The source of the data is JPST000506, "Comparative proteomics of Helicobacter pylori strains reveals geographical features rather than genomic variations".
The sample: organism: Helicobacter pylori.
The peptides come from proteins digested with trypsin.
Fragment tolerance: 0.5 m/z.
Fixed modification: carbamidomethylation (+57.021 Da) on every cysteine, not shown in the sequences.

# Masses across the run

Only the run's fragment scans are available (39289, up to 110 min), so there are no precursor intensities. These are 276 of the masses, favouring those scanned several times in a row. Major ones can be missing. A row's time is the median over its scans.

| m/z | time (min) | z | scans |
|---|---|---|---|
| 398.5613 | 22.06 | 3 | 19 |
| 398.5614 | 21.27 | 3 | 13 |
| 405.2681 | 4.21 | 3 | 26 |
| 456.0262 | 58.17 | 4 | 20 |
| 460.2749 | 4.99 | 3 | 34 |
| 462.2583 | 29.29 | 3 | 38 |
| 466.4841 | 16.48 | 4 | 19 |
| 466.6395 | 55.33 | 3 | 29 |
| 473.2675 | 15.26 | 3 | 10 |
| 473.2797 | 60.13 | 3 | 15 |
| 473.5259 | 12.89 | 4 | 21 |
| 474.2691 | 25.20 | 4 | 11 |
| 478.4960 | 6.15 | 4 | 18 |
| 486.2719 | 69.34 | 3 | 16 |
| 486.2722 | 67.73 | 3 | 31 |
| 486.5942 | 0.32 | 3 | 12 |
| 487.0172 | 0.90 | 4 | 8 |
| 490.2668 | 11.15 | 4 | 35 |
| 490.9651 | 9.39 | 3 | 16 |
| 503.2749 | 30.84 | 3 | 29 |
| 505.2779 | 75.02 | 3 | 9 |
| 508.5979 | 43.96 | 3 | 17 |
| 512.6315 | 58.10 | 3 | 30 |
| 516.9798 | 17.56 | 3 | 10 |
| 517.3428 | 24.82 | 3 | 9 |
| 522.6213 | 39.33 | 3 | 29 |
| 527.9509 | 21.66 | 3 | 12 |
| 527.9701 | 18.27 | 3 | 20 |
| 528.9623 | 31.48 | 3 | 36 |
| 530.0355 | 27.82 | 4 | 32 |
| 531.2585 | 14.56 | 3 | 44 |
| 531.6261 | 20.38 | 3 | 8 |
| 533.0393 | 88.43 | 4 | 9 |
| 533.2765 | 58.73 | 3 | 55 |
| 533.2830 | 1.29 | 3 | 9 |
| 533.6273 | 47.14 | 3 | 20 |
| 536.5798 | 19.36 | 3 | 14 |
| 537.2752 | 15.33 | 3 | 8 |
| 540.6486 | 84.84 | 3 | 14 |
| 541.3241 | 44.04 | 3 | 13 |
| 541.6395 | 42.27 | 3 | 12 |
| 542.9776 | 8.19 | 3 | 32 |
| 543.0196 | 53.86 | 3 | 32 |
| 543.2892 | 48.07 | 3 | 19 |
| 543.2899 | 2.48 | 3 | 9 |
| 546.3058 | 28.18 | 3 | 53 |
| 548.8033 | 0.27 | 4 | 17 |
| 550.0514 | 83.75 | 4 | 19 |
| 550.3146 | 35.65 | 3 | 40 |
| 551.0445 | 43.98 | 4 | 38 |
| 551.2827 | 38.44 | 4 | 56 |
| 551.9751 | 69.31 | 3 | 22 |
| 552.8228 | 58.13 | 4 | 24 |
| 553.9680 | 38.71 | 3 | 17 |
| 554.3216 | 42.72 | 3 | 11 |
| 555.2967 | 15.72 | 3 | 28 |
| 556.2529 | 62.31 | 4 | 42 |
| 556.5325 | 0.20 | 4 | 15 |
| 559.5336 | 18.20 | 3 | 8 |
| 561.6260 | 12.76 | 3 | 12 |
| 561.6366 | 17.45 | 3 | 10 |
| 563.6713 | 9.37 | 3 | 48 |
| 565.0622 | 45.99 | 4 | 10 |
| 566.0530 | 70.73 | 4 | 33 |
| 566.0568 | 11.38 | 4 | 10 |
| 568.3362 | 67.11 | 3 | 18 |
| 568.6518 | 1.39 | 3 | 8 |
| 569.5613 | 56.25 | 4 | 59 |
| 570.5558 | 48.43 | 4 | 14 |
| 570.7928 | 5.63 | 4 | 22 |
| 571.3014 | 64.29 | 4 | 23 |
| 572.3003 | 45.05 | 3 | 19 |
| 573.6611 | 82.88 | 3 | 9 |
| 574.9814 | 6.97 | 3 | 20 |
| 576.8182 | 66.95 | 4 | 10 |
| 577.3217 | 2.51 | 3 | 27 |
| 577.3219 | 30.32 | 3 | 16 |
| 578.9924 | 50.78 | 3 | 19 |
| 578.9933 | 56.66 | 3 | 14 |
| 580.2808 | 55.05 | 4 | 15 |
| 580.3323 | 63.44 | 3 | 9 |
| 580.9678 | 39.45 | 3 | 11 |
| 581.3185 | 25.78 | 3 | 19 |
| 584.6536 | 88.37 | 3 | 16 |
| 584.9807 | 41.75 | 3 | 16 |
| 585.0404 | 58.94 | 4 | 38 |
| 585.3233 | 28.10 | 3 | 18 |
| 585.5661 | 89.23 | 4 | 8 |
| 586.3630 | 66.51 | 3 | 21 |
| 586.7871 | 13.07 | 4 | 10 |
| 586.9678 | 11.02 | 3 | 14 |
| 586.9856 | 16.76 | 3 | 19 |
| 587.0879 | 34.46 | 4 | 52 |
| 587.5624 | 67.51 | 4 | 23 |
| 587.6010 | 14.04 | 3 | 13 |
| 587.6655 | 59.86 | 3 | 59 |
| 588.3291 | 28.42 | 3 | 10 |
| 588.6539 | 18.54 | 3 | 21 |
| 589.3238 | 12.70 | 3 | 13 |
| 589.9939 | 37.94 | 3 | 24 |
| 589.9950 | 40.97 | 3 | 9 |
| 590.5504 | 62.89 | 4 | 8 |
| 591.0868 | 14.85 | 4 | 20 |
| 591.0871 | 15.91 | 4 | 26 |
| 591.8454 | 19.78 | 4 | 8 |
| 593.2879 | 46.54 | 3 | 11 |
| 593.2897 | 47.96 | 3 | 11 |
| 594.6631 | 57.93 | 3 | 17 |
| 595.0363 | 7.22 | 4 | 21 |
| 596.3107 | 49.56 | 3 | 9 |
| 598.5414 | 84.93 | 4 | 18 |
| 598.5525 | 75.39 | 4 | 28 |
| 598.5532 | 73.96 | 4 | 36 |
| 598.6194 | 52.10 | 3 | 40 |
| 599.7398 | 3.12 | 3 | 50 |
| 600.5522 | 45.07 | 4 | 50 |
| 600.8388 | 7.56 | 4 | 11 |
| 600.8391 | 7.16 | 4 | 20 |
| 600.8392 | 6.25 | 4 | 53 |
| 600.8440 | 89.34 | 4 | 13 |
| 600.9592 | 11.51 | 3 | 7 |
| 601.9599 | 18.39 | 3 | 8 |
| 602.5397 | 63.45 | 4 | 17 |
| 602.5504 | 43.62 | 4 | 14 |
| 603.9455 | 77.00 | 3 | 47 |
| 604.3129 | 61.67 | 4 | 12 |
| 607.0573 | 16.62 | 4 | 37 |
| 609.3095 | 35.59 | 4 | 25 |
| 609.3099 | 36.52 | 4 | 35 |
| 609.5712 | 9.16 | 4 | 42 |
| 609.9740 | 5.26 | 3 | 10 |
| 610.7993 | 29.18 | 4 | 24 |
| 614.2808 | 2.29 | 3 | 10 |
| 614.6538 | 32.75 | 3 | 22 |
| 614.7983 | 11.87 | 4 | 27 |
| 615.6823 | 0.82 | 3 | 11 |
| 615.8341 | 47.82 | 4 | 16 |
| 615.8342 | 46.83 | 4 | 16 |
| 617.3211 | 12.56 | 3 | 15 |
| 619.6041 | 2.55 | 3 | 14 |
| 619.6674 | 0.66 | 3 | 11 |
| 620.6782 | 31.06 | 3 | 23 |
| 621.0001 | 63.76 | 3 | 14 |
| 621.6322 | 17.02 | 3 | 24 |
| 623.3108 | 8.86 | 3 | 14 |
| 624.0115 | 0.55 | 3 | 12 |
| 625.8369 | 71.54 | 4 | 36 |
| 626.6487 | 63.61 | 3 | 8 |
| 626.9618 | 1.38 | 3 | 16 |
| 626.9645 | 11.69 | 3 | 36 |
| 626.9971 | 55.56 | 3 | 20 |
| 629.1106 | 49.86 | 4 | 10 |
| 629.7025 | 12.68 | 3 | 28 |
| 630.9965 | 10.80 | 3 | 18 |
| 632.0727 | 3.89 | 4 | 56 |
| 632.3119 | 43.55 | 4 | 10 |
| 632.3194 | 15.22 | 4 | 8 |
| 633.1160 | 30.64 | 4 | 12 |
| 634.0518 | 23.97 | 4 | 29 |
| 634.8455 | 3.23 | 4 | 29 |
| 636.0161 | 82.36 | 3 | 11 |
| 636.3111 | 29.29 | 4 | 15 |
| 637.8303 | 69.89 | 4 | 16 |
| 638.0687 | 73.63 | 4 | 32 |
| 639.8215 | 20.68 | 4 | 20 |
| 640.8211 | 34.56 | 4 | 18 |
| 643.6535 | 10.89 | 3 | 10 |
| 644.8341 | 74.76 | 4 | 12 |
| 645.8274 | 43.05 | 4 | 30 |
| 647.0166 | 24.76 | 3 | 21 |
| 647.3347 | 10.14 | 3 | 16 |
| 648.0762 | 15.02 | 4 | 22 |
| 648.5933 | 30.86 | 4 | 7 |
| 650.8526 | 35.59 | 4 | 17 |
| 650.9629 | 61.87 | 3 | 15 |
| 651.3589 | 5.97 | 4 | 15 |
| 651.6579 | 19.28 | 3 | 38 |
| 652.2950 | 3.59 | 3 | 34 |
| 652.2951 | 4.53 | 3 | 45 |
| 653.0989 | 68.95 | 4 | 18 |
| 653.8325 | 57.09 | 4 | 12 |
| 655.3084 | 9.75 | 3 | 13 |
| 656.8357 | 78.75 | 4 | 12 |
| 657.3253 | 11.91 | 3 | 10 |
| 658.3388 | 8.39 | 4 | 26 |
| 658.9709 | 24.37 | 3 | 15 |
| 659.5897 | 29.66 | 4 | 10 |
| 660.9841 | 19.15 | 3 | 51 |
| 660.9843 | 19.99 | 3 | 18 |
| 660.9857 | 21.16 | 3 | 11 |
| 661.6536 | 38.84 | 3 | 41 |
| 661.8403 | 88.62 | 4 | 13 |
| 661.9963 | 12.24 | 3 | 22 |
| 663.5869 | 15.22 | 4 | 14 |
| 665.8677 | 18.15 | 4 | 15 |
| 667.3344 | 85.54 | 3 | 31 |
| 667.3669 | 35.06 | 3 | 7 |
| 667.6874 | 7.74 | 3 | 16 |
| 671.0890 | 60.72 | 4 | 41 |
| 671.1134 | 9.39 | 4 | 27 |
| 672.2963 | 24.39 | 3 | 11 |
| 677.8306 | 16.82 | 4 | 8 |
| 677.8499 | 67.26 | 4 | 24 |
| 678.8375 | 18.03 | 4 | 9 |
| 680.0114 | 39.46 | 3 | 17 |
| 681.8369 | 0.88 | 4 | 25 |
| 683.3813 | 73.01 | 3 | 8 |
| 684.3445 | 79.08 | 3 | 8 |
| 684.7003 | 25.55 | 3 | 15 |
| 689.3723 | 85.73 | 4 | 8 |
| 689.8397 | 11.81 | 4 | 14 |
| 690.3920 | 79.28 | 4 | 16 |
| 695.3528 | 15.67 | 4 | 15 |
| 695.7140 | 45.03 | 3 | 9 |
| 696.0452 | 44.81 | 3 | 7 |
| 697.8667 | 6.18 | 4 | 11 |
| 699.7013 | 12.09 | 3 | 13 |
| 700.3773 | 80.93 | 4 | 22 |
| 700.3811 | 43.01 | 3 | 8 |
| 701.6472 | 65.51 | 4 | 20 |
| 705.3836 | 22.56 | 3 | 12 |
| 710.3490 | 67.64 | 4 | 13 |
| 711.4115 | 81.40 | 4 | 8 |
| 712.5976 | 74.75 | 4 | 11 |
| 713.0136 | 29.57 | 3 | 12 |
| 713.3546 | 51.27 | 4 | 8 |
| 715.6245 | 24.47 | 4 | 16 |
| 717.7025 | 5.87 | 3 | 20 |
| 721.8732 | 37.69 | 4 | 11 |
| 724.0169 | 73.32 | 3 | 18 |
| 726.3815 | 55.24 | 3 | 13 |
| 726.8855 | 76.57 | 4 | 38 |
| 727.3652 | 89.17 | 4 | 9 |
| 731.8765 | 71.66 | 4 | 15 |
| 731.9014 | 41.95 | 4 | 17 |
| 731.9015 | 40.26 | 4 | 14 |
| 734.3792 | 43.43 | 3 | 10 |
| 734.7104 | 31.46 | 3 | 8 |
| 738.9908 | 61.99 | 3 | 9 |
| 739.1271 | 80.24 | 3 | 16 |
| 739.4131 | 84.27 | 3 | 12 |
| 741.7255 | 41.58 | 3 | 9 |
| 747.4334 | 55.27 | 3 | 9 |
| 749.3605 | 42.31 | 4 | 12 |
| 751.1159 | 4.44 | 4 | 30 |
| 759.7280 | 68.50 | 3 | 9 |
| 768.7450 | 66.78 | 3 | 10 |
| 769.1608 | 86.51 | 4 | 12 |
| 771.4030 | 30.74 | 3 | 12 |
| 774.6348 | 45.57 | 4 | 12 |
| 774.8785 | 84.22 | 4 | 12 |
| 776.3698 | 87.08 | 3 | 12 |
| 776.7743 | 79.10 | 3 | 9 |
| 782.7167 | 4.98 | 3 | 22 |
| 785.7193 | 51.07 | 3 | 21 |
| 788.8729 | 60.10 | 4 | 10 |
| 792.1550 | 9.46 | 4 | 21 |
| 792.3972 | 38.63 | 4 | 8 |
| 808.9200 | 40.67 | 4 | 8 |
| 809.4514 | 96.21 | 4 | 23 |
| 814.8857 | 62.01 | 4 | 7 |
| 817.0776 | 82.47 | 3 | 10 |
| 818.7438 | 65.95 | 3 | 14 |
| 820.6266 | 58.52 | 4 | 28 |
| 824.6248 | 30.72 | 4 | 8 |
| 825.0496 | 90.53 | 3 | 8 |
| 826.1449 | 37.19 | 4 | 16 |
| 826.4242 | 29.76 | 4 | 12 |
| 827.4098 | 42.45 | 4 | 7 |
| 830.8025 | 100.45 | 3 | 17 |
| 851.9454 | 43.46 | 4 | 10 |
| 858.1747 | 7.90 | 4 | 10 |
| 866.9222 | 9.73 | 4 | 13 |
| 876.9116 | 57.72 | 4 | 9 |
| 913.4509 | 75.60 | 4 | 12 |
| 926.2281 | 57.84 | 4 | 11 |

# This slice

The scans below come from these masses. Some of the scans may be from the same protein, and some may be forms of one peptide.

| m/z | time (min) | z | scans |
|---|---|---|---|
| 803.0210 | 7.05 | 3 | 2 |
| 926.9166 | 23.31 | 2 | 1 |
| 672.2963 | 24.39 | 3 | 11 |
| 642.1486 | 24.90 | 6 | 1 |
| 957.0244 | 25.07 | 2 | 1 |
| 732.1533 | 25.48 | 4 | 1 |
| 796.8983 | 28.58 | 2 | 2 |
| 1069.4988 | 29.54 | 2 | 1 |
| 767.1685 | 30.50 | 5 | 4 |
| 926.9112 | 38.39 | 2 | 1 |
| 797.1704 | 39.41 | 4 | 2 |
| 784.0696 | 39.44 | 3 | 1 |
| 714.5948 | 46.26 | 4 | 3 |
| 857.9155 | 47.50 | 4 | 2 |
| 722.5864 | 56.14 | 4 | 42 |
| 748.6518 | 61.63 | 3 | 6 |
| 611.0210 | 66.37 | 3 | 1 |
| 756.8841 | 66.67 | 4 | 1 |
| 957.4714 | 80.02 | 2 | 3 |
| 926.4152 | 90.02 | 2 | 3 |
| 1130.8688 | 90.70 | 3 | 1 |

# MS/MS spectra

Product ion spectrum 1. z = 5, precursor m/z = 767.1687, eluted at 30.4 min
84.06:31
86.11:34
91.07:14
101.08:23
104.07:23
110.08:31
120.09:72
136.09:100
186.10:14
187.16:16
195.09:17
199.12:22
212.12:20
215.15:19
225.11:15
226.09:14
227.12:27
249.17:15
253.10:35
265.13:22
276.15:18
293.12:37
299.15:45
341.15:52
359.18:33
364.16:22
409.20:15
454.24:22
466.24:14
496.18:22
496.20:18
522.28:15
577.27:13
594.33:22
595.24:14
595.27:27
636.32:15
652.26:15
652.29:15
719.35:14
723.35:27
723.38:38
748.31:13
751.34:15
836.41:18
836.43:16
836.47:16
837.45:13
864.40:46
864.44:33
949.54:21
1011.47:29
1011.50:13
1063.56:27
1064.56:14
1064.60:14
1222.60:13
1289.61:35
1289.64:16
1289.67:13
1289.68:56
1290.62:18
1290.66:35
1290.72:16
Ions assigned: 466.24 [y3 +YRK]; 594.33 [y4 +Q]; 723.38 [y5 +E]; 836.41 [y6 +I]; 949.54 [y7 +L]; 1063.56 [y8 +N]; 1289.68 [y10 +PE]; 522.28 [b5]; 636.32 [b6 +N]; 864.40 [b8 +EV]; 1011.47 [b9 +F]; 577.27 [y4-NH3]; 748.31 [b7-NH3]; 1222.60 [b11-H2O]; 86.11 [imm L/I]; 104.07 [imm M]; 110.08 [imm H]; 120.09 [imm F]; 136.09 [imm Y]; 1064.56 [y8 isotope]; 1290.62 [y10 isotope]
ID: IGVHDNEVFQTLYYEAMMTGQNPENLIEQYRK via the M+1 peak (prob. 0.55); or IGVHDNEVFQTLYYEAMMTGQNPEN[Deamidated]LIEQYRK (prob. 0.15); or IGVHDNEVFQTLYYEAMMTGQN[Deamidated]PENLIEQYRK (prob. 0.10); or something unlisted (prob. 0.20)
From: Trigger factor (tig, P56420), if the peptide is right

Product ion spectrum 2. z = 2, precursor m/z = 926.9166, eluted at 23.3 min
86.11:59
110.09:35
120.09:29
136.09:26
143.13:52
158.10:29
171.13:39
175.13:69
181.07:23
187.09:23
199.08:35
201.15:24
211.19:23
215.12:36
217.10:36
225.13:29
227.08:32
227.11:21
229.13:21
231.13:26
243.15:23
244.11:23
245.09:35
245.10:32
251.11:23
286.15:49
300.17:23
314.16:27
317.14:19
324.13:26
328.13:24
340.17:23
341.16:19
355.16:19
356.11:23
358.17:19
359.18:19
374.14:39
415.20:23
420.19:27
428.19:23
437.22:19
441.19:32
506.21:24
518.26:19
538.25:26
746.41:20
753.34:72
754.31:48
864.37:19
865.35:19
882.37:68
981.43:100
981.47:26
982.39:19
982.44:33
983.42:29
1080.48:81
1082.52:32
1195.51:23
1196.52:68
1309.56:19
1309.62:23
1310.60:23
Ions assigned: 175.13 [y1 +R]; 437.22 [y3 +FD]; 753.34 [y6 +GMQ]; 882.37 [y7 +E]; 981.43 [y8 +V]; 1080.48 [y9 +V]; 1195.51 [y10 +D]; 171.13 [b2 +GI]; 300.17 [b3 +E]; 415.20 [b4 +D]; 158.10 [y1-NH3]; 420.19 [y3-NH3]; 864.37 [y7-H2O]; 143.13 [a2]; 86.11 [imm L/I]; 120.09 [imm F]
ID: GIEDELDVVEGMQFDR via the M+1 peak (prob. 0.85); or something unlisted (prob. 0.15)
From: Chaperonin GroEL (groEL, P42383)

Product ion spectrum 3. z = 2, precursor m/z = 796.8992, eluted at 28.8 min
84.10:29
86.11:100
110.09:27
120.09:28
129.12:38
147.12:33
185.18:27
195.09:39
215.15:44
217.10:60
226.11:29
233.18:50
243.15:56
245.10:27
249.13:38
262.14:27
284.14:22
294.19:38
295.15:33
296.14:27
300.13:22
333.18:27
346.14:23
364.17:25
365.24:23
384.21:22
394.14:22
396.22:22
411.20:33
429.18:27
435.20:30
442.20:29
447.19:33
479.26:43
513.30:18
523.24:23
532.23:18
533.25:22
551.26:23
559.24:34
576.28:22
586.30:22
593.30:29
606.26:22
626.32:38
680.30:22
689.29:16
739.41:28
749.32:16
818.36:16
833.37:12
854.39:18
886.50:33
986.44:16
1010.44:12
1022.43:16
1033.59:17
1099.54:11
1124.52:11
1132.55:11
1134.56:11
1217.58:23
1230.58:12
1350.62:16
Ions assigned: 147.12 [y1 +K]; 294.19 [y2 +F]; 365.24 [y3 +A]; 479.26 [y4 +N]; 626.32 [y5 +F]; 739.41 [y6 +L]; 886.50 [y7 +F]; 1033.59 [y8 +F]; 1134.56 [y9 +T]; 1350.62 [y11 +TD]; 243.15 [b2 +IE]; 854.39 [b7]; 129.12 [y1-H2O]; 442.20 [b4-NH3]; 689.29 [b6-H2O]; 215.15 [a2]; 532.23 [a5]; 120.09 [imm F]
ID: IETDTFFLFNAFK (prob. 0.99)
From: Uncharacterized protein (F7218_01400, A0A7K1NYW7)

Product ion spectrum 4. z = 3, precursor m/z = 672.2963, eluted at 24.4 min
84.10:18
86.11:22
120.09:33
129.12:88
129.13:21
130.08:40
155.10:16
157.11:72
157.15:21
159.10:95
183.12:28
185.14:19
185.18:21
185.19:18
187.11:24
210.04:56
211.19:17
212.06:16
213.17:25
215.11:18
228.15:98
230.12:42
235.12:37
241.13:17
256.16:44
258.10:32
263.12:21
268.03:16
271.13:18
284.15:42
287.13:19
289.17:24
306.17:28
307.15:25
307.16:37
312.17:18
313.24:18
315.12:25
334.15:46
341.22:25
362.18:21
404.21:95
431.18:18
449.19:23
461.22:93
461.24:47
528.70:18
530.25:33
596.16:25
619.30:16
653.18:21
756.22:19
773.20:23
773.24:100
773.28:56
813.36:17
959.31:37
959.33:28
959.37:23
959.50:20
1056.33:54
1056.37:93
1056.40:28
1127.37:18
Ions assigned: 307.16 [y2 +CK]; 258.10 [b2 +EK]; 129.12 [y1-H2O]; 289.17 [y2-H2O]; 449.19 [y3-H2O]; 619.30 [y5-H2O]; 241.13 [b2-NH3]; 756.22 [b6-NH3]; 230.12 [a2]; 773.20 [b6 or y12++]; 86.11 [imm L/I]; 120.09 [imm F]
ID: EKPDRFPCTSCGLCCK (prob. 0.90)
From: Zinc/iron-chelating domain-containing protein (C2R72_00030, A0A2T6VZD4)

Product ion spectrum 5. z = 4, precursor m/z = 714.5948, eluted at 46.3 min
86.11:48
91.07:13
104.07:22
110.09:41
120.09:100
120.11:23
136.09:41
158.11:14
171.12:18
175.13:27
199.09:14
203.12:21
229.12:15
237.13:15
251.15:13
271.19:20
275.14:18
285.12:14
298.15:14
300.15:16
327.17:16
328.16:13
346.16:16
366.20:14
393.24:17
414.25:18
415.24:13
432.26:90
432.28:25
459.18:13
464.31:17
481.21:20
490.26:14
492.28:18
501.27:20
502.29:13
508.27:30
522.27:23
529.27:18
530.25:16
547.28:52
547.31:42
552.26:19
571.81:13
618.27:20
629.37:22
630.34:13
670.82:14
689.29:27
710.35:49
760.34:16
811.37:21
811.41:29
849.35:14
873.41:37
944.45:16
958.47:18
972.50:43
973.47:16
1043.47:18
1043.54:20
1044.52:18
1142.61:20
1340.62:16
Ions assigned: 175.13 [y1 +R]; 432.26 [y4 +GSL]; 547.28 [y5 +N[Deamidated]]; 710.35 [y6 +Y]; 811.41 [y7 +T]; 958.47 [y8 +F]; 171.12 [b2 +VA]; 492.28 [b5 +IAH]; 629.37 [b6 +H]; 972.50 [b9 +LDD]; 1043.54 [b10 +A]; 522.27 [b10++]; 1142.61 [b11 +V]; 571.81 [b11++]; 158.11 [y1-NH3]; 271.19 [y2-NH3]; 414.25 [y4-H2O]; 529.27 [y5-H2O]; 1340.62 [b13-H2O]; 670.82 [b13-H2O++]; 464.31 [a5]; 86.11 [imm L/I]; 104.07 [imm M]; 110.09 [imm H]; 120.09 [imm F]; 136.09 [imm Y]; 973.47 [b9 isotope]
ID: VAIAHHLDDAVESFFMNFTYN[Deamidated]GSLR (prob. 0.99)
From: tRNA 2-thiocytidine(32) synthetase TtcA (RGC53_07425, A0A0B2EHT0)

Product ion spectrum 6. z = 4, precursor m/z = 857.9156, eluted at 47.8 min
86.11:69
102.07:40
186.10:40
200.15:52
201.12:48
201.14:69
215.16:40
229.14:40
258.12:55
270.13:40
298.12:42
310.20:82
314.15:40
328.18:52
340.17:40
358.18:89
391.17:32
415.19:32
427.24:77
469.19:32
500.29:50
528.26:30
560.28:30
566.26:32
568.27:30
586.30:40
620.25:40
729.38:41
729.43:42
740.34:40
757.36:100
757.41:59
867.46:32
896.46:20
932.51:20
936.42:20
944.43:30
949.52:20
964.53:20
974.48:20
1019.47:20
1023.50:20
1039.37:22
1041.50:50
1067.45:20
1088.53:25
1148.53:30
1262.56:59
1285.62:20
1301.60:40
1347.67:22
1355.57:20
Ions assigned: 310.20 [y2 +YK]; 528.26 [y4 +MS]; 944.43 [y8]; 1041.50 [y9 +P]; 1355.57 [y12 +ANE]; 258.12 [b2 +RT]; 500.29 [b4 +EI]; 757.36 [b6 +QE]; 1019.47 [b8 +VY]; 1148.53 [b9 +E]; 1262.56 [b10 +N]; 1023.50 [y9-H2O]; 740.34 [b6-NH3]; 1347.67 [a11]; 86.11 [imm L/I]
ID: RTEIQEVYENIDIEDLIANEPMVVSMSYK (prob. 0.90)
From: a variant or close relative of DNA gyrase subunit A (gyrA, A0A6S6PDX9)

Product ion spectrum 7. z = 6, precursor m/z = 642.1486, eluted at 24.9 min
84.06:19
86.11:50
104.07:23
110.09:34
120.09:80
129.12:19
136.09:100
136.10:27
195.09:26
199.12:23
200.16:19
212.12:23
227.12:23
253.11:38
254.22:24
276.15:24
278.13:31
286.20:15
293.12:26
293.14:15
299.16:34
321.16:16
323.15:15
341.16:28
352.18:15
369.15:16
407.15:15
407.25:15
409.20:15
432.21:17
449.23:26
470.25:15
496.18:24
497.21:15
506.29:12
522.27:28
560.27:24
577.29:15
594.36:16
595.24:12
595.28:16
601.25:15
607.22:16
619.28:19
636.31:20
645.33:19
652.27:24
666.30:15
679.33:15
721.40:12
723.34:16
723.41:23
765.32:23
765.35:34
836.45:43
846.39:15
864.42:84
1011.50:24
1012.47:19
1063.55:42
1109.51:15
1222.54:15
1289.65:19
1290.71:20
Ions assigned: 594.36 [y4]; 723.41 [y5 +E]; 836.45 [y6 +I]; 1063.55 [y8 +NL]; 1289.65 [y10 +PE]; 645.33 [y10++]; 1109.51 [y27+++]; 407.25 [b4]; 522.27 [b5 +D]; 636.31 [b6 +N]; 765.35 [b7 +E]; 864.42 [b8 +V]; 1011.50 [b9 +F]; 506.29 [b9++]; 129.12 [y1-H2O]; 286.20 [y2-NH3]; 449.23 [y3-NH3]; 577.29 [y4-NH3]; 619.28 [b6-NH3]; 846.39 [b8-H2O]; 1222.54 [b21++ or b11-H2O]; 86.11 [imm L/I]; 104.07 [imm M]; 110.09 [imm H]; 120.09 [imm F]; 136.09 [imm Y]; 1012.47 [b9 isotope]
ID: IGVHDNEVFQTLYYEAMM[Oxidation]TGQNPENLIEQYRK via the M+1 peak (prob. 0.45); or IGVHDNEVFQTLYYEAM[Oxidation]MTGQNPENLIEQYRK via the M+1 peak (prob. 0.35); or IGVHDNEVFQTLYYEAM[Oxidation]MTGQN[Deamidated]PENLIEQYRK (prob. 0.05); or something unlisted (prob. 0.15)
From: Trigger factor (tig, P56420)

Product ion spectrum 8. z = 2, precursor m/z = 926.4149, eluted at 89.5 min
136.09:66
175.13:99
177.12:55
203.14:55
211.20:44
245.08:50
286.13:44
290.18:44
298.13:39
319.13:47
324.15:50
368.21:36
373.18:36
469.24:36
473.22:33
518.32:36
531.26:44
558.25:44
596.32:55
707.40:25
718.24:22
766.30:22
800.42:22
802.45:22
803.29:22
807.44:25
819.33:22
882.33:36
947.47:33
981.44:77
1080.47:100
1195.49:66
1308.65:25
Ions assigned: 175.13 [y1 +R]; 290.18 [y2 +D]; 882.33 [y7]; 981.44 [y8 +V]; 1080.47 [y9 +V]; 1195.49 [y10 +D]; 1308.65 [y11 +L]
ID: GIEDELDVVEGMQFDR (prob. 0.90)
From: Chaperonin GroEL (groEL, P42383)

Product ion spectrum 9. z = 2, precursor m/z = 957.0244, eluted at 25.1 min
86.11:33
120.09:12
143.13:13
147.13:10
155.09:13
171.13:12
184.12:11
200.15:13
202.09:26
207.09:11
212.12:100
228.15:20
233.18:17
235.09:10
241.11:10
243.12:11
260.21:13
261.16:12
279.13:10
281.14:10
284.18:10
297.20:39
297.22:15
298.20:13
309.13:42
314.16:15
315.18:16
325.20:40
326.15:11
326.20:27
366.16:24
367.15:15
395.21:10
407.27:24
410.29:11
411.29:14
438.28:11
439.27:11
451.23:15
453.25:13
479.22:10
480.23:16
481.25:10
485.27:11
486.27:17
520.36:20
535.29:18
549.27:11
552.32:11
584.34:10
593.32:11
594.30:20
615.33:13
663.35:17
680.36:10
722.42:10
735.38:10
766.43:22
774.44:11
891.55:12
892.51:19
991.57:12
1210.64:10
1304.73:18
Ions assigned: 147.13 [y1 +K]; 260.21 [y2 +I]; 407.27 [y3 +F]; 520.36 [y4 +L]; 722.42 [y6 +SN[Deamidated]]; 892.51 [y8 +GL]; 991.57 [y9 +V]; 1304.73 [y12 +NQA]; 326.20 [b4]; 155.09 [b2-NH3]; 309.13 [b4-NH3]; 366.16 [b5-NH3]; 479.22 [b6-NH3]; 241.11 [a3]; 86.11 [imm L/I]; 120.09 [imm F]
ID: GNPGGLLNQAVGLSN[Deamidated]LFIK (prob. 0.95)
From: PDZ domain-containing protein (F7218_02155, A0A7K1NZ75)

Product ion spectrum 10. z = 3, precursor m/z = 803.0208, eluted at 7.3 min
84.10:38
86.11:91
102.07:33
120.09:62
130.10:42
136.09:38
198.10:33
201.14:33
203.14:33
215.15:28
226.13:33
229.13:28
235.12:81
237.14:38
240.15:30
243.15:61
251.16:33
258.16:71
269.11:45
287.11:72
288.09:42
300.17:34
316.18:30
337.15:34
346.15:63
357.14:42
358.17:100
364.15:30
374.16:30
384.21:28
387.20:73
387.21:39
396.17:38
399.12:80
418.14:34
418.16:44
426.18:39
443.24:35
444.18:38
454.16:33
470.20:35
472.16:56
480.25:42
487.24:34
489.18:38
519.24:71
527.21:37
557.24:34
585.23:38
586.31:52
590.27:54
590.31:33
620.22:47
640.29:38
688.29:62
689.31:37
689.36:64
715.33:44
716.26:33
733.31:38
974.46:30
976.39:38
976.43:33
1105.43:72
Ions assigned: 374.16 [y3 +QVK]; 489.18 [y4 +D]; 201.14 [b2 +AE]; 444.18 [b4 +NE]; 229.13 [y2-NH3]; 287.11 [a3]
ID: AENEETATEDKAENKEEDQVK (prob. 0.60); or something unlisted (prob. 0.40)
From: NADH dehydrogenase (AA977_05890, A0A1A9HDE2), if the peptide is right

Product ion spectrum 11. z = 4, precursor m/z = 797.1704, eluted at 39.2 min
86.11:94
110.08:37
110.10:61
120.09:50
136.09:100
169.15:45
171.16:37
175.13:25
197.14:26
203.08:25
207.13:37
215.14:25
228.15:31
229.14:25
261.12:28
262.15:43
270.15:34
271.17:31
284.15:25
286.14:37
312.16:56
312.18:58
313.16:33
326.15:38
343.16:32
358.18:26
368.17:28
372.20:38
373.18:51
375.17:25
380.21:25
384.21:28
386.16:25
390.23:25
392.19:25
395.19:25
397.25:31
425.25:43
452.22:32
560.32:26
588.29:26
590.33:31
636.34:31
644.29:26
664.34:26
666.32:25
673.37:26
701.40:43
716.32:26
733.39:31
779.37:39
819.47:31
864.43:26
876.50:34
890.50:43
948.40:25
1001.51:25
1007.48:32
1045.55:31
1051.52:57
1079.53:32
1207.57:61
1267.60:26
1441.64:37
Ions assigned: 203.08 [y3++ +EKK]; 588.29 [y9++]; 666.32 [y11++ +VG]; 1051.52 [y19++]; 1079.53 [y20++ +G]; 171.16 [b2 +IG]; 284.15 [b3 +L]; 397.25 [b4 +I]; 644.29 [b13++]; 386.16 [y3-H2O]; 701.40 [y19+++ or b14++]; 864.43 [y15++ or b18++]; 86.11 [imm L/I]; 120.09 [imm F]; 136.09 [imm Y]
ID: IGLISSQTNNGAMNGIGVQVGYKQFFGEKK (prob. 0.90)
From: a variant or close relative of HopQ (hopQ, Q3KRX2)

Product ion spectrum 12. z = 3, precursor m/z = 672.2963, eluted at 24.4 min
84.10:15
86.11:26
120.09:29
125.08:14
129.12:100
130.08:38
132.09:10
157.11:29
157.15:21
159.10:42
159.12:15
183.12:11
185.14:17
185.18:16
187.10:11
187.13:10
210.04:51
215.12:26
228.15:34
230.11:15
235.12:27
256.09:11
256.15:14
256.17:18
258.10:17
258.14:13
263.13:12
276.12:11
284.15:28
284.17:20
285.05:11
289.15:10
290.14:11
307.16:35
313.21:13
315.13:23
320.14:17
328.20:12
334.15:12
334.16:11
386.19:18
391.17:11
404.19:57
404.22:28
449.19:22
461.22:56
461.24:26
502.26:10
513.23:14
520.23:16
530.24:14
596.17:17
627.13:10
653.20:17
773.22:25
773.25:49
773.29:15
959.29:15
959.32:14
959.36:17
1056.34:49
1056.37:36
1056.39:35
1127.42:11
Ions assigned: 307.16 [y2 +CK]; 258.10 [b2 +EK]; 230.11 [a2]; 773.22 [b6 or y12++]; 86.11 [imm L/I]; 120.09 [imm F]
ID: EKPDRFPCTSCGLCCK (prob. 0.80); or something unlisted (prob. 0.20)
From: Zinc/iron-chelating domain-containing protein (C2R72_00030, A0A2T6VZD4), if the peptide is right

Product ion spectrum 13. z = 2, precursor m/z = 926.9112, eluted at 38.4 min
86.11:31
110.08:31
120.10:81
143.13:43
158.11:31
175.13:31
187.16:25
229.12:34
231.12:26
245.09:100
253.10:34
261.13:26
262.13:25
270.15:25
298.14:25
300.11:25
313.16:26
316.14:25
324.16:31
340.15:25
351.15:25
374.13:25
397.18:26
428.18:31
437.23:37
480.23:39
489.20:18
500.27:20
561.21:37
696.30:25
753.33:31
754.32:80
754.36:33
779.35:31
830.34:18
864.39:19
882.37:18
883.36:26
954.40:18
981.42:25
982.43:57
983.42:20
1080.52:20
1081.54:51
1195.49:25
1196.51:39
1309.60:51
Ions assigned: 175.13 [y1 +R]; 437.23 [y3 +FD]; 754.32 [y6 +GMQ[Deamidated]]; 883.36 [y7 +E]; 982.43 [y8 +V]; 1081.54 [y9 +V]; 1196.51 [y10 +D]; 1309.60 [y11 +L]; 300.11 [b3 +GIE]; 158.11 [y1-NH3]; 397.18 [b4-H2O]; 143.13 [a2]; 86.11 [imm L/I]; 120.10 [imm F]; 983.42 [y8 isotope]
ID: GIEDELDVVEGMQ[Deamidated]FDR (prob. 0.55); or GIEDELDVVEGMQFDR via the M+1 peak (prob. 0.05); or something unlisted (prob. 0.40)
Either deamidation, or the instrument picked a heavier isotope.
From: Chaperonin GroEL (groEL, P42383), if the peptide is right

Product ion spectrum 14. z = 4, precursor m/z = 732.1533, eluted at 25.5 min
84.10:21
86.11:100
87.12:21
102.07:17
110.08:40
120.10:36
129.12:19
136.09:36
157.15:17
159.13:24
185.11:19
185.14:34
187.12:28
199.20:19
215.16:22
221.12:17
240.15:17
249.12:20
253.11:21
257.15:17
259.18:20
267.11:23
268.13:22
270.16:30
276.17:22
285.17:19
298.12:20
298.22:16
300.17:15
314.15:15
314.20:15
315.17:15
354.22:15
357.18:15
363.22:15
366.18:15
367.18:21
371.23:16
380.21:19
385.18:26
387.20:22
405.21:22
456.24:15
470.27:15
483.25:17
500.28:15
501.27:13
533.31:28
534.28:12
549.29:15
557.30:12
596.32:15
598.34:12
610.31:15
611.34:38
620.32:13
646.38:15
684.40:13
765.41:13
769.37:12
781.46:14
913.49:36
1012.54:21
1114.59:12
Ions assigned: 366.18 [y3 +YLA]; 215.16 [b2 +TL]; 314.20 [b3 +V]; 385.18 [b4 +A]; 769.37 [b8]; 185.14 [y2-H2O]; 367.18 [b4-H2O]; 187.12 [a2]; 86.11 [imm L/I]; 136.09 [imm Y]
ID: TLVATLAVALNAMKGESVYVVTVNDYLA (prob. 0.60); or something unlisted (prob. 0.40)
From: a variant or close relative of Protein translocase subunit SecA (secA, O25475), if the peptide is right

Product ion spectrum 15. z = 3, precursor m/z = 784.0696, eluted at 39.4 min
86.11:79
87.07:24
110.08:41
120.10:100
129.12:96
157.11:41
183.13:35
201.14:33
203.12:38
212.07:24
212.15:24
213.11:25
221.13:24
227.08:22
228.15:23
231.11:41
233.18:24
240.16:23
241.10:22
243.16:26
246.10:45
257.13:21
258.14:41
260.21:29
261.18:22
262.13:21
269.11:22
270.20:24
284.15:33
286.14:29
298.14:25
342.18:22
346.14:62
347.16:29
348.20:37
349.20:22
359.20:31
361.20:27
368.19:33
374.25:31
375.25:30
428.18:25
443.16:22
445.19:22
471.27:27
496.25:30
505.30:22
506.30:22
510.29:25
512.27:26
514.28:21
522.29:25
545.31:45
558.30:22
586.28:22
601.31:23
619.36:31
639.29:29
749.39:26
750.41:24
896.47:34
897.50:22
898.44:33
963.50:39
Ions assigned: 260.21 [y2 +LK]; 361.20 [y3 +T]; 619.36 [y5 +EE]; 257.13 [b2 +KQ]; 243.16 [y2-NH3]; 240.16 [b2-NH3]; 129.12 [y1-H2O or b2++]; 286.14 [a3 or b6++]; 601.31 [y5-H2O or y11-H2O++]; 86.11 [imm L/I]
ID: KQGVSALTACDTDSLAIEETLK (prob. 0.90)
From: a variant or close relative of Ribosomal protein L11 methyltransferase (prmA, Q9ZM65)

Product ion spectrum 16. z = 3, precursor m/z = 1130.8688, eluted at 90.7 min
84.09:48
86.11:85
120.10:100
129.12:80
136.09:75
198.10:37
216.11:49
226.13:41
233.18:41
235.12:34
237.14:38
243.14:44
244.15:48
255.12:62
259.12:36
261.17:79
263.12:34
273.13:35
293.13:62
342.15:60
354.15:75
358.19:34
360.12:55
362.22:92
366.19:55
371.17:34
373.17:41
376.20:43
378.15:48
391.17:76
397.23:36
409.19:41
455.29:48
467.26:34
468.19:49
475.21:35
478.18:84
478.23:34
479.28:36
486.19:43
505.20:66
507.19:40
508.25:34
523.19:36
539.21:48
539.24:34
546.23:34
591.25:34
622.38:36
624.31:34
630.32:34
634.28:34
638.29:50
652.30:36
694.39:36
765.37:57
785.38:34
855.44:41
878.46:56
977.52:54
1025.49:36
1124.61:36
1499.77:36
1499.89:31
Ions assigned: 261.17 [y2 +NK]; 362.22 [y3 +T]; 475.21 [y4 +I]; 622.38 [y5 +F]; 1499.77 [y13]; 765.37 [b7]; 129.12 [y1-H2O]; 243.14 [y2-H2O]; 86.11 [imm L/I]; 120.10 [imm F]; 136.09 [imm Y]
ID: LSGNTYEDDFIENFFVANTHDILLFITNK (prob. 0.90)
From: DNA gyrase subunit A (gyrA, A0A6S6PDX9)

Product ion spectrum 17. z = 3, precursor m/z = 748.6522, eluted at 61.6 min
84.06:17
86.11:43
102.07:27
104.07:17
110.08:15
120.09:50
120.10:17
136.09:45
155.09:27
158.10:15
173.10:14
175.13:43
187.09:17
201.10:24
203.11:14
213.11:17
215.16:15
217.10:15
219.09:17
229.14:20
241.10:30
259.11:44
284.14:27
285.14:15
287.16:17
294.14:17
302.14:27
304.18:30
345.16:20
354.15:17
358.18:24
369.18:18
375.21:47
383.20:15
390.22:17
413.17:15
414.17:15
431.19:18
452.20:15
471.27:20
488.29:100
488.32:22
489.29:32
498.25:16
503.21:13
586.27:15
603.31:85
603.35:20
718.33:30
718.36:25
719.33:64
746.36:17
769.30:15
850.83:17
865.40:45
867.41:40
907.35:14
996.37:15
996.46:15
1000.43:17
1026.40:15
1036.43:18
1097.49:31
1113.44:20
Ions assigned: 175.13 [y1 +R]; 304.18 [y2 +E]; 375.21 [y3 +A]; 488.29 [y4 +L]; 603.31 [y5 +D]; 718.33 [y6 +D]; 865.40 [y7 +F]; 996.37 [y8 +M]; 769.30 [y13++]; 850.83 [y14++ +Y]; 907.35 [y15++ +I]; 1036.43 [y17++ +EE]; 173.10 [b2 +AT]; 302.14 [b3 +E]; 431.19 [b4 +E]; 158.10 [y1-NH3]; 287.16 [y2-NH3]; 358.18 [y3-NH3]; 471.27 [y4-NH3]; 586.27 [y5-NH3]; 155.09 [b2-H2O]; 284.14 [b3-H2O]; 413.17 [b4-H2O]; 1026.40 [b18-H2O++]; 86.11 [imm L/I]; 104.07 [imm M]; 120.09 [imm F]; 136.09 [imm Y]
ID: ATEEIYEGFADMFDDLAER + a sodium ion in place of a proton (+21.982 Da) (site open) (prob. 0.90)
From: a variant or close relative of DNA protection during starvation protein (dps, P43313)

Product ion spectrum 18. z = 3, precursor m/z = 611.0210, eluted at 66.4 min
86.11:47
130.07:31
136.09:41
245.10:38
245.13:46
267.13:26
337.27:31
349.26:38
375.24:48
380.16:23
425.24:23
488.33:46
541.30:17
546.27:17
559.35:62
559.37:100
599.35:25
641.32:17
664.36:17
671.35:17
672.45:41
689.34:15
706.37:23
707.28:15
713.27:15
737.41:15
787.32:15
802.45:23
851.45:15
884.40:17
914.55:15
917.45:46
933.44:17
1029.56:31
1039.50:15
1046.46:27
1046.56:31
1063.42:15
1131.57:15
Ions assigned: no assignments
ID: none found

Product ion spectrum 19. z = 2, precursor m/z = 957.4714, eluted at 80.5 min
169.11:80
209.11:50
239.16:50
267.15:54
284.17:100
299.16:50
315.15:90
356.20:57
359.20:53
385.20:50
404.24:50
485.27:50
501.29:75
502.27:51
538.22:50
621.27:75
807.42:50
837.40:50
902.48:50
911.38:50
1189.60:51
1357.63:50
Ions assigned: 284.17 [y2 +HK]; 385.20 [y3 +T]; 902.48 [y7]; 1357.63 [y11]; 315.15 [b3 +EQG]; 911.38 [b8]; 267.15 [y2-NH3]
ID: EQGLEIQLTHHNETHK (prob. 0.90)
From: Uncharacterized protein (Q8RMX9)

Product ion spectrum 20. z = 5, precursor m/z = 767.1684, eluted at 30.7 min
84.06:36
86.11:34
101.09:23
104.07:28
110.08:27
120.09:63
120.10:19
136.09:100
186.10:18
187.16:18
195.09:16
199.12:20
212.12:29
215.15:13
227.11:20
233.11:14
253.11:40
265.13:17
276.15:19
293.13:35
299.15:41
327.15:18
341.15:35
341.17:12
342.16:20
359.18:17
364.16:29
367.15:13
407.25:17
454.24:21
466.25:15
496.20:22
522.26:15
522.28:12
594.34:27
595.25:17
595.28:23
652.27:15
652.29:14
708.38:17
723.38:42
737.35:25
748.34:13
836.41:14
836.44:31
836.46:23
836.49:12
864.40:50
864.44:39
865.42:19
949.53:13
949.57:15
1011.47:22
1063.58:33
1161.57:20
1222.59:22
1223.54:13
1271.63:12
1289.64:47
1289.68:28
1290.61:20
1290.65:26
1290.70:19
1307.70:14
Ions assigned: 466.25 [y3 +YRK]; 594.34 [y4 +Q]; 723.38 [y5 +E]; 836.44 [y6 +I]; 949.57 [y7 +L]; 1063.58 [y8 +N]; 1289.64 [y10 +PE]; 407.25 [b4]; 522.26 [b5 +D]; 864.40 [b8 +NEV]; 1011.47 [b9 +F]; 748.34 [b7-NH3]; 1222.59 [b11-H2O]; 737.35 [a7]; 1271.63 [b22++ or y10-H2O]; 86.11 [imm L/I]; 104.07 [imm M]; 110.08 [imm H]; 120.09 [imm F]; 136.09 [imm Y]
ID: IGVHDNEVFQTLYYEAMMTGQNPENLIEQYRK via the M+1 peak (prob. 0.55); or IGVHDNEVFQTLYYEAMMTGQN[Deamidated]PENLIEQYRK (prob. 0.15); or IGVHDNEVFQTLYYEAMMTGQ[Deamidated]NPENLIEQYRK (prob. 0.05); or something unlisted (prob. 0.25)
From: Trigger factor (tig, P56420), if the peptide is right

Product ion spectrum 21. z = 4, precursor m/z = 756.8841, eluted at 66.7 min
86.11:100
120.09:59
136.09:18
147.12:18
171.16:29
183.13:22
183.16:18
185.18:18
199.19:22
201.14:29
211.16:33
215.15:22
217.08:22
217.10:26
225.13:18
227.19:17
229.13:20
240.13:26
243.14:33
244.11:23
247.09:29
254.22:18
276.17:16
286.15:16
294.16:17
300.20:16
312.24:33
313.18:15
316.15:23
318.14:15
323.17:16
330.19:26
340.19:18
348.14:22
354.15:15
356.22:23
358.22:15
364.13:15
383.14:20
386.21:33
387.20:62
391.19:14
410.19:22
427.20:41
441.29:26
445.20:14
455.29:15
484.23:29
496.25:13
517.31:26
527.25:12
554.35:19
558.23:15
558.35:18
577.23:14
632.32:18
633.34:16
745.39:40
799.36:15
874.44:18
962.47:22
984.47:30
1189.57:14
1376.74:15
Ions assigned: 147.12 [y1 +K]; 243.14 [y4++ +IKP]; 799.36 [y13++]; 316.15 [b3 +MAL]; 445.20 [b4 +E]; 227.19 [y2-NH3]; 1376.74 [y11-H2O]; 427.20 [b4-H2O]; 632.32 [a6]; 86.11 [imm L/I]; 120.09 [imm F]; 136.09 [imm Y]
ID: MALEKSYSKNFESDELFDYEIIKPK (prob. 0.80); or something unlisted (prob. 0.20)
From: Relaxase/mobilization nuclease domain-containing protein (HK440_05680, A0AAE7DVD1), if the peptide is right

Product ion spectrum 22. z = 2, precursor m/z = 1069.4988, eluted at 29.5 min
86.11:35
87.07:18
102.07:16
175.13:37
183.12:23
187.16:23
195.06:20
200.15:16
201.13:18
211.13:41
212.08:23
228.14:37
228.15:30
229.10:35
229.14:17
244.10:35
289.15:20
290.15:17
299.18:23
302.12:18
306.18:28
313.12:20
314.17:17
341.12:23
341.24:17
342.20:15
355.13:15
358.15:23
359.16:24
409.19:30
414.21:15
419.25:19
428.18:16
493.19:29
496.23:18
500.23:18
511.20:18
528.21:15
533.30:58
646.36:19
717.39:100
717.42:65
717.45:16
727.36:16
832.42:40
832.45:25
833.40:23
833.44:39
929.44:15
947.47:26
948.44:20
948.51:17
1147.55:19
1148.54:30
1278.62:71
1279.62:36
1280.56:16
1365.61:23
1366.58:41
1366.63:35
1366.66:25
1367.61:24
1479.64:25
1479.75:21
Ions assigned: no assignments
ID: none found

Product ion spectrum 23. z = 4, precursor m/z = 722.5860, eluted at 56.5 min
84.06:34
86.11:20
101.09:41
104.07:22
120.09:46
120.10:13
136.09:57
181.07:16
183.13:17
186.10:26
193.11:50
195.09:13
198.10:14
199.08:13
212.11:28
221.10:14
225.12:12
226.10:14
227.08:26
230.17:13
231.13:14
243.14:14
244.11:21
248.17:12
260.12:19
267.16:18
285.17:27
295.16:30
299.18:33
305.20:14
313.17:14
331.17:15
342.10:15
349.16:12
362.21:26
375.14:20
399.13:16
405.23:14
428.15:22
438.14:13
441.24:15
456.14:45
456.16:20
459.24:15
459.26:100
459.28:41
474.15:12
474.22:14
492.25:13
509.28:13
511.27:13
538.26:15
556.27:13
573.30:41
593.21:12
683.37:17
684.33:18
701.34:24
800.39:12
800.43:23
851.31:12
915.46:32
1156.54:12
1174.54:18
Ions assigned: no assignments
ID: no peptide assigned

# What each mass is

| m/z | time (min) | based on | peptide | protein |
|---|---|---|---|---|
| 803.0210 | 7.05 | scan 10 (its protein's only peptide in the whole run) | AENEETATEDKAENKEEDQVK (uncertain) | NADH dehydrogenase (A0A1A9HDE2), if the peptide is right (rests on one peptide) |
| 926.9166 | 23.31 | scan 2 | GIEDELDVVEGMQFDR via the M+1 peak | groEL |
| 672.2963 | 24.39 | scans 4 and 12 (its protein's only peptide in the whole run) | EKPDRFPCTSCGLCCK | Zinc/iron-chelating domain-containing protein (A0A2T6VZD4) (rests on one peptide) |
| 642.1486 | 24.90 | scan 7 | IGVHDNEVFQTLYYEAMM[Oxidation]TGQNPENLIEQYRK via the M+1 peak (modification uncertain) | tig |
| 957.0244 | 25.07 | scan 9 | GNPGGLLNQAVGLSN[Deamidated]LFIK | PDZ domain-containing protein (A0A7K1NZ75) |
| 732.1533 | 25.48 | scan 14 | TLVATLAVALNAMKGESVYVVTVNDYLA (uncertain) | a variant or close relative of secA, if the peptide is right |
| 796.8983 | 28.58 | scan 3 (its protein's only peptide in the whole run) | IETDTFFLFNAFK | Uncharacterized protein (A0A7K1NYW7) (rests on one peptide) |
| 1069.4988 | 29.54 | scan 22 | unknown | - |
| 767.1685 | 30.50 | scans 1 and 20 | IGVHDNEVFQTLYYEAMMTGQNPENLIEQYRK via the M+1 peak (uncertain) | tig, if the peptide is right |
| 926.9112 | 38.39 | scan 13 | GIEDELDVVEGMQ[Deamidated]FDR (uncertain) | groEL, if the peptide is right |
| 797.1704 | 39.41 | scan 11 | IGLISSQTNNGAMNGIGVQVGYKQFFGEKK | a variant or close relative of hopQ |
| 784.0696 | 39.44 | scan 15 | KQGVSALTACDTDSLAIEETLK | a variant or close relative of prmA |
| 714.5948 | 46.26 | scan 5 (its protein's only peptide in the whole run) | VAIAHHLDDAVESFFMNFTYN[Deamidated]GSLR | tRNA 2-thiocytidine(32) synthetase TtcA (A0A0B2EHT0) (rests on one peptide) |
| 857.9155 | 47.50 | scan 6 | RTEIQEVYENIDIEDLIANEPMVVSMSYK | a variant or close relative of gyrA |
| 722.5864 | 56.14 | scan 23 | unknown | - |
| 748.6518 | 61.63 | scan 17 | ATEEIYEGFADMFDDLAER and a sodium ion in place of a proton (+21.982 Da), position not fixed by the fragments | a variant or close relative of dps |
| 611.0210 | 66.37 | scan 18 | unknown | - |
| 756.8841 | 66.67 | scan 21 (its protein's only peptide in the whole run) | MALEKSYSKNFESDELFDYEIIKPK (uncertain) | Relaxase/mobilization nuclease domain-containing protein (A0AAE7DVD1), if the peptide is right (rests on one peptide) |
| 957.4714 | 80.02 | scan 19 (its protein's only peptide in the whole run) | EQGLEIQLTHHNETHK | Uncharacterized protein (Q8RMX9) (rests on one peptide) |
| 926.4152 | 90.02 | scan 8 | GIEDELDVVEGMQFDR | groEL |
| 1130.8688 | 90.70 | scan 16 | LSGNTYEDDFIENFFVANTHDILLFITNK | gyrA |

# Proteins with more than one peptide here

- Scans 6 and 16: 2 peptides of DNA gyrase subunit A (gyrA, A0A6S6PDX9) or of its close relatives.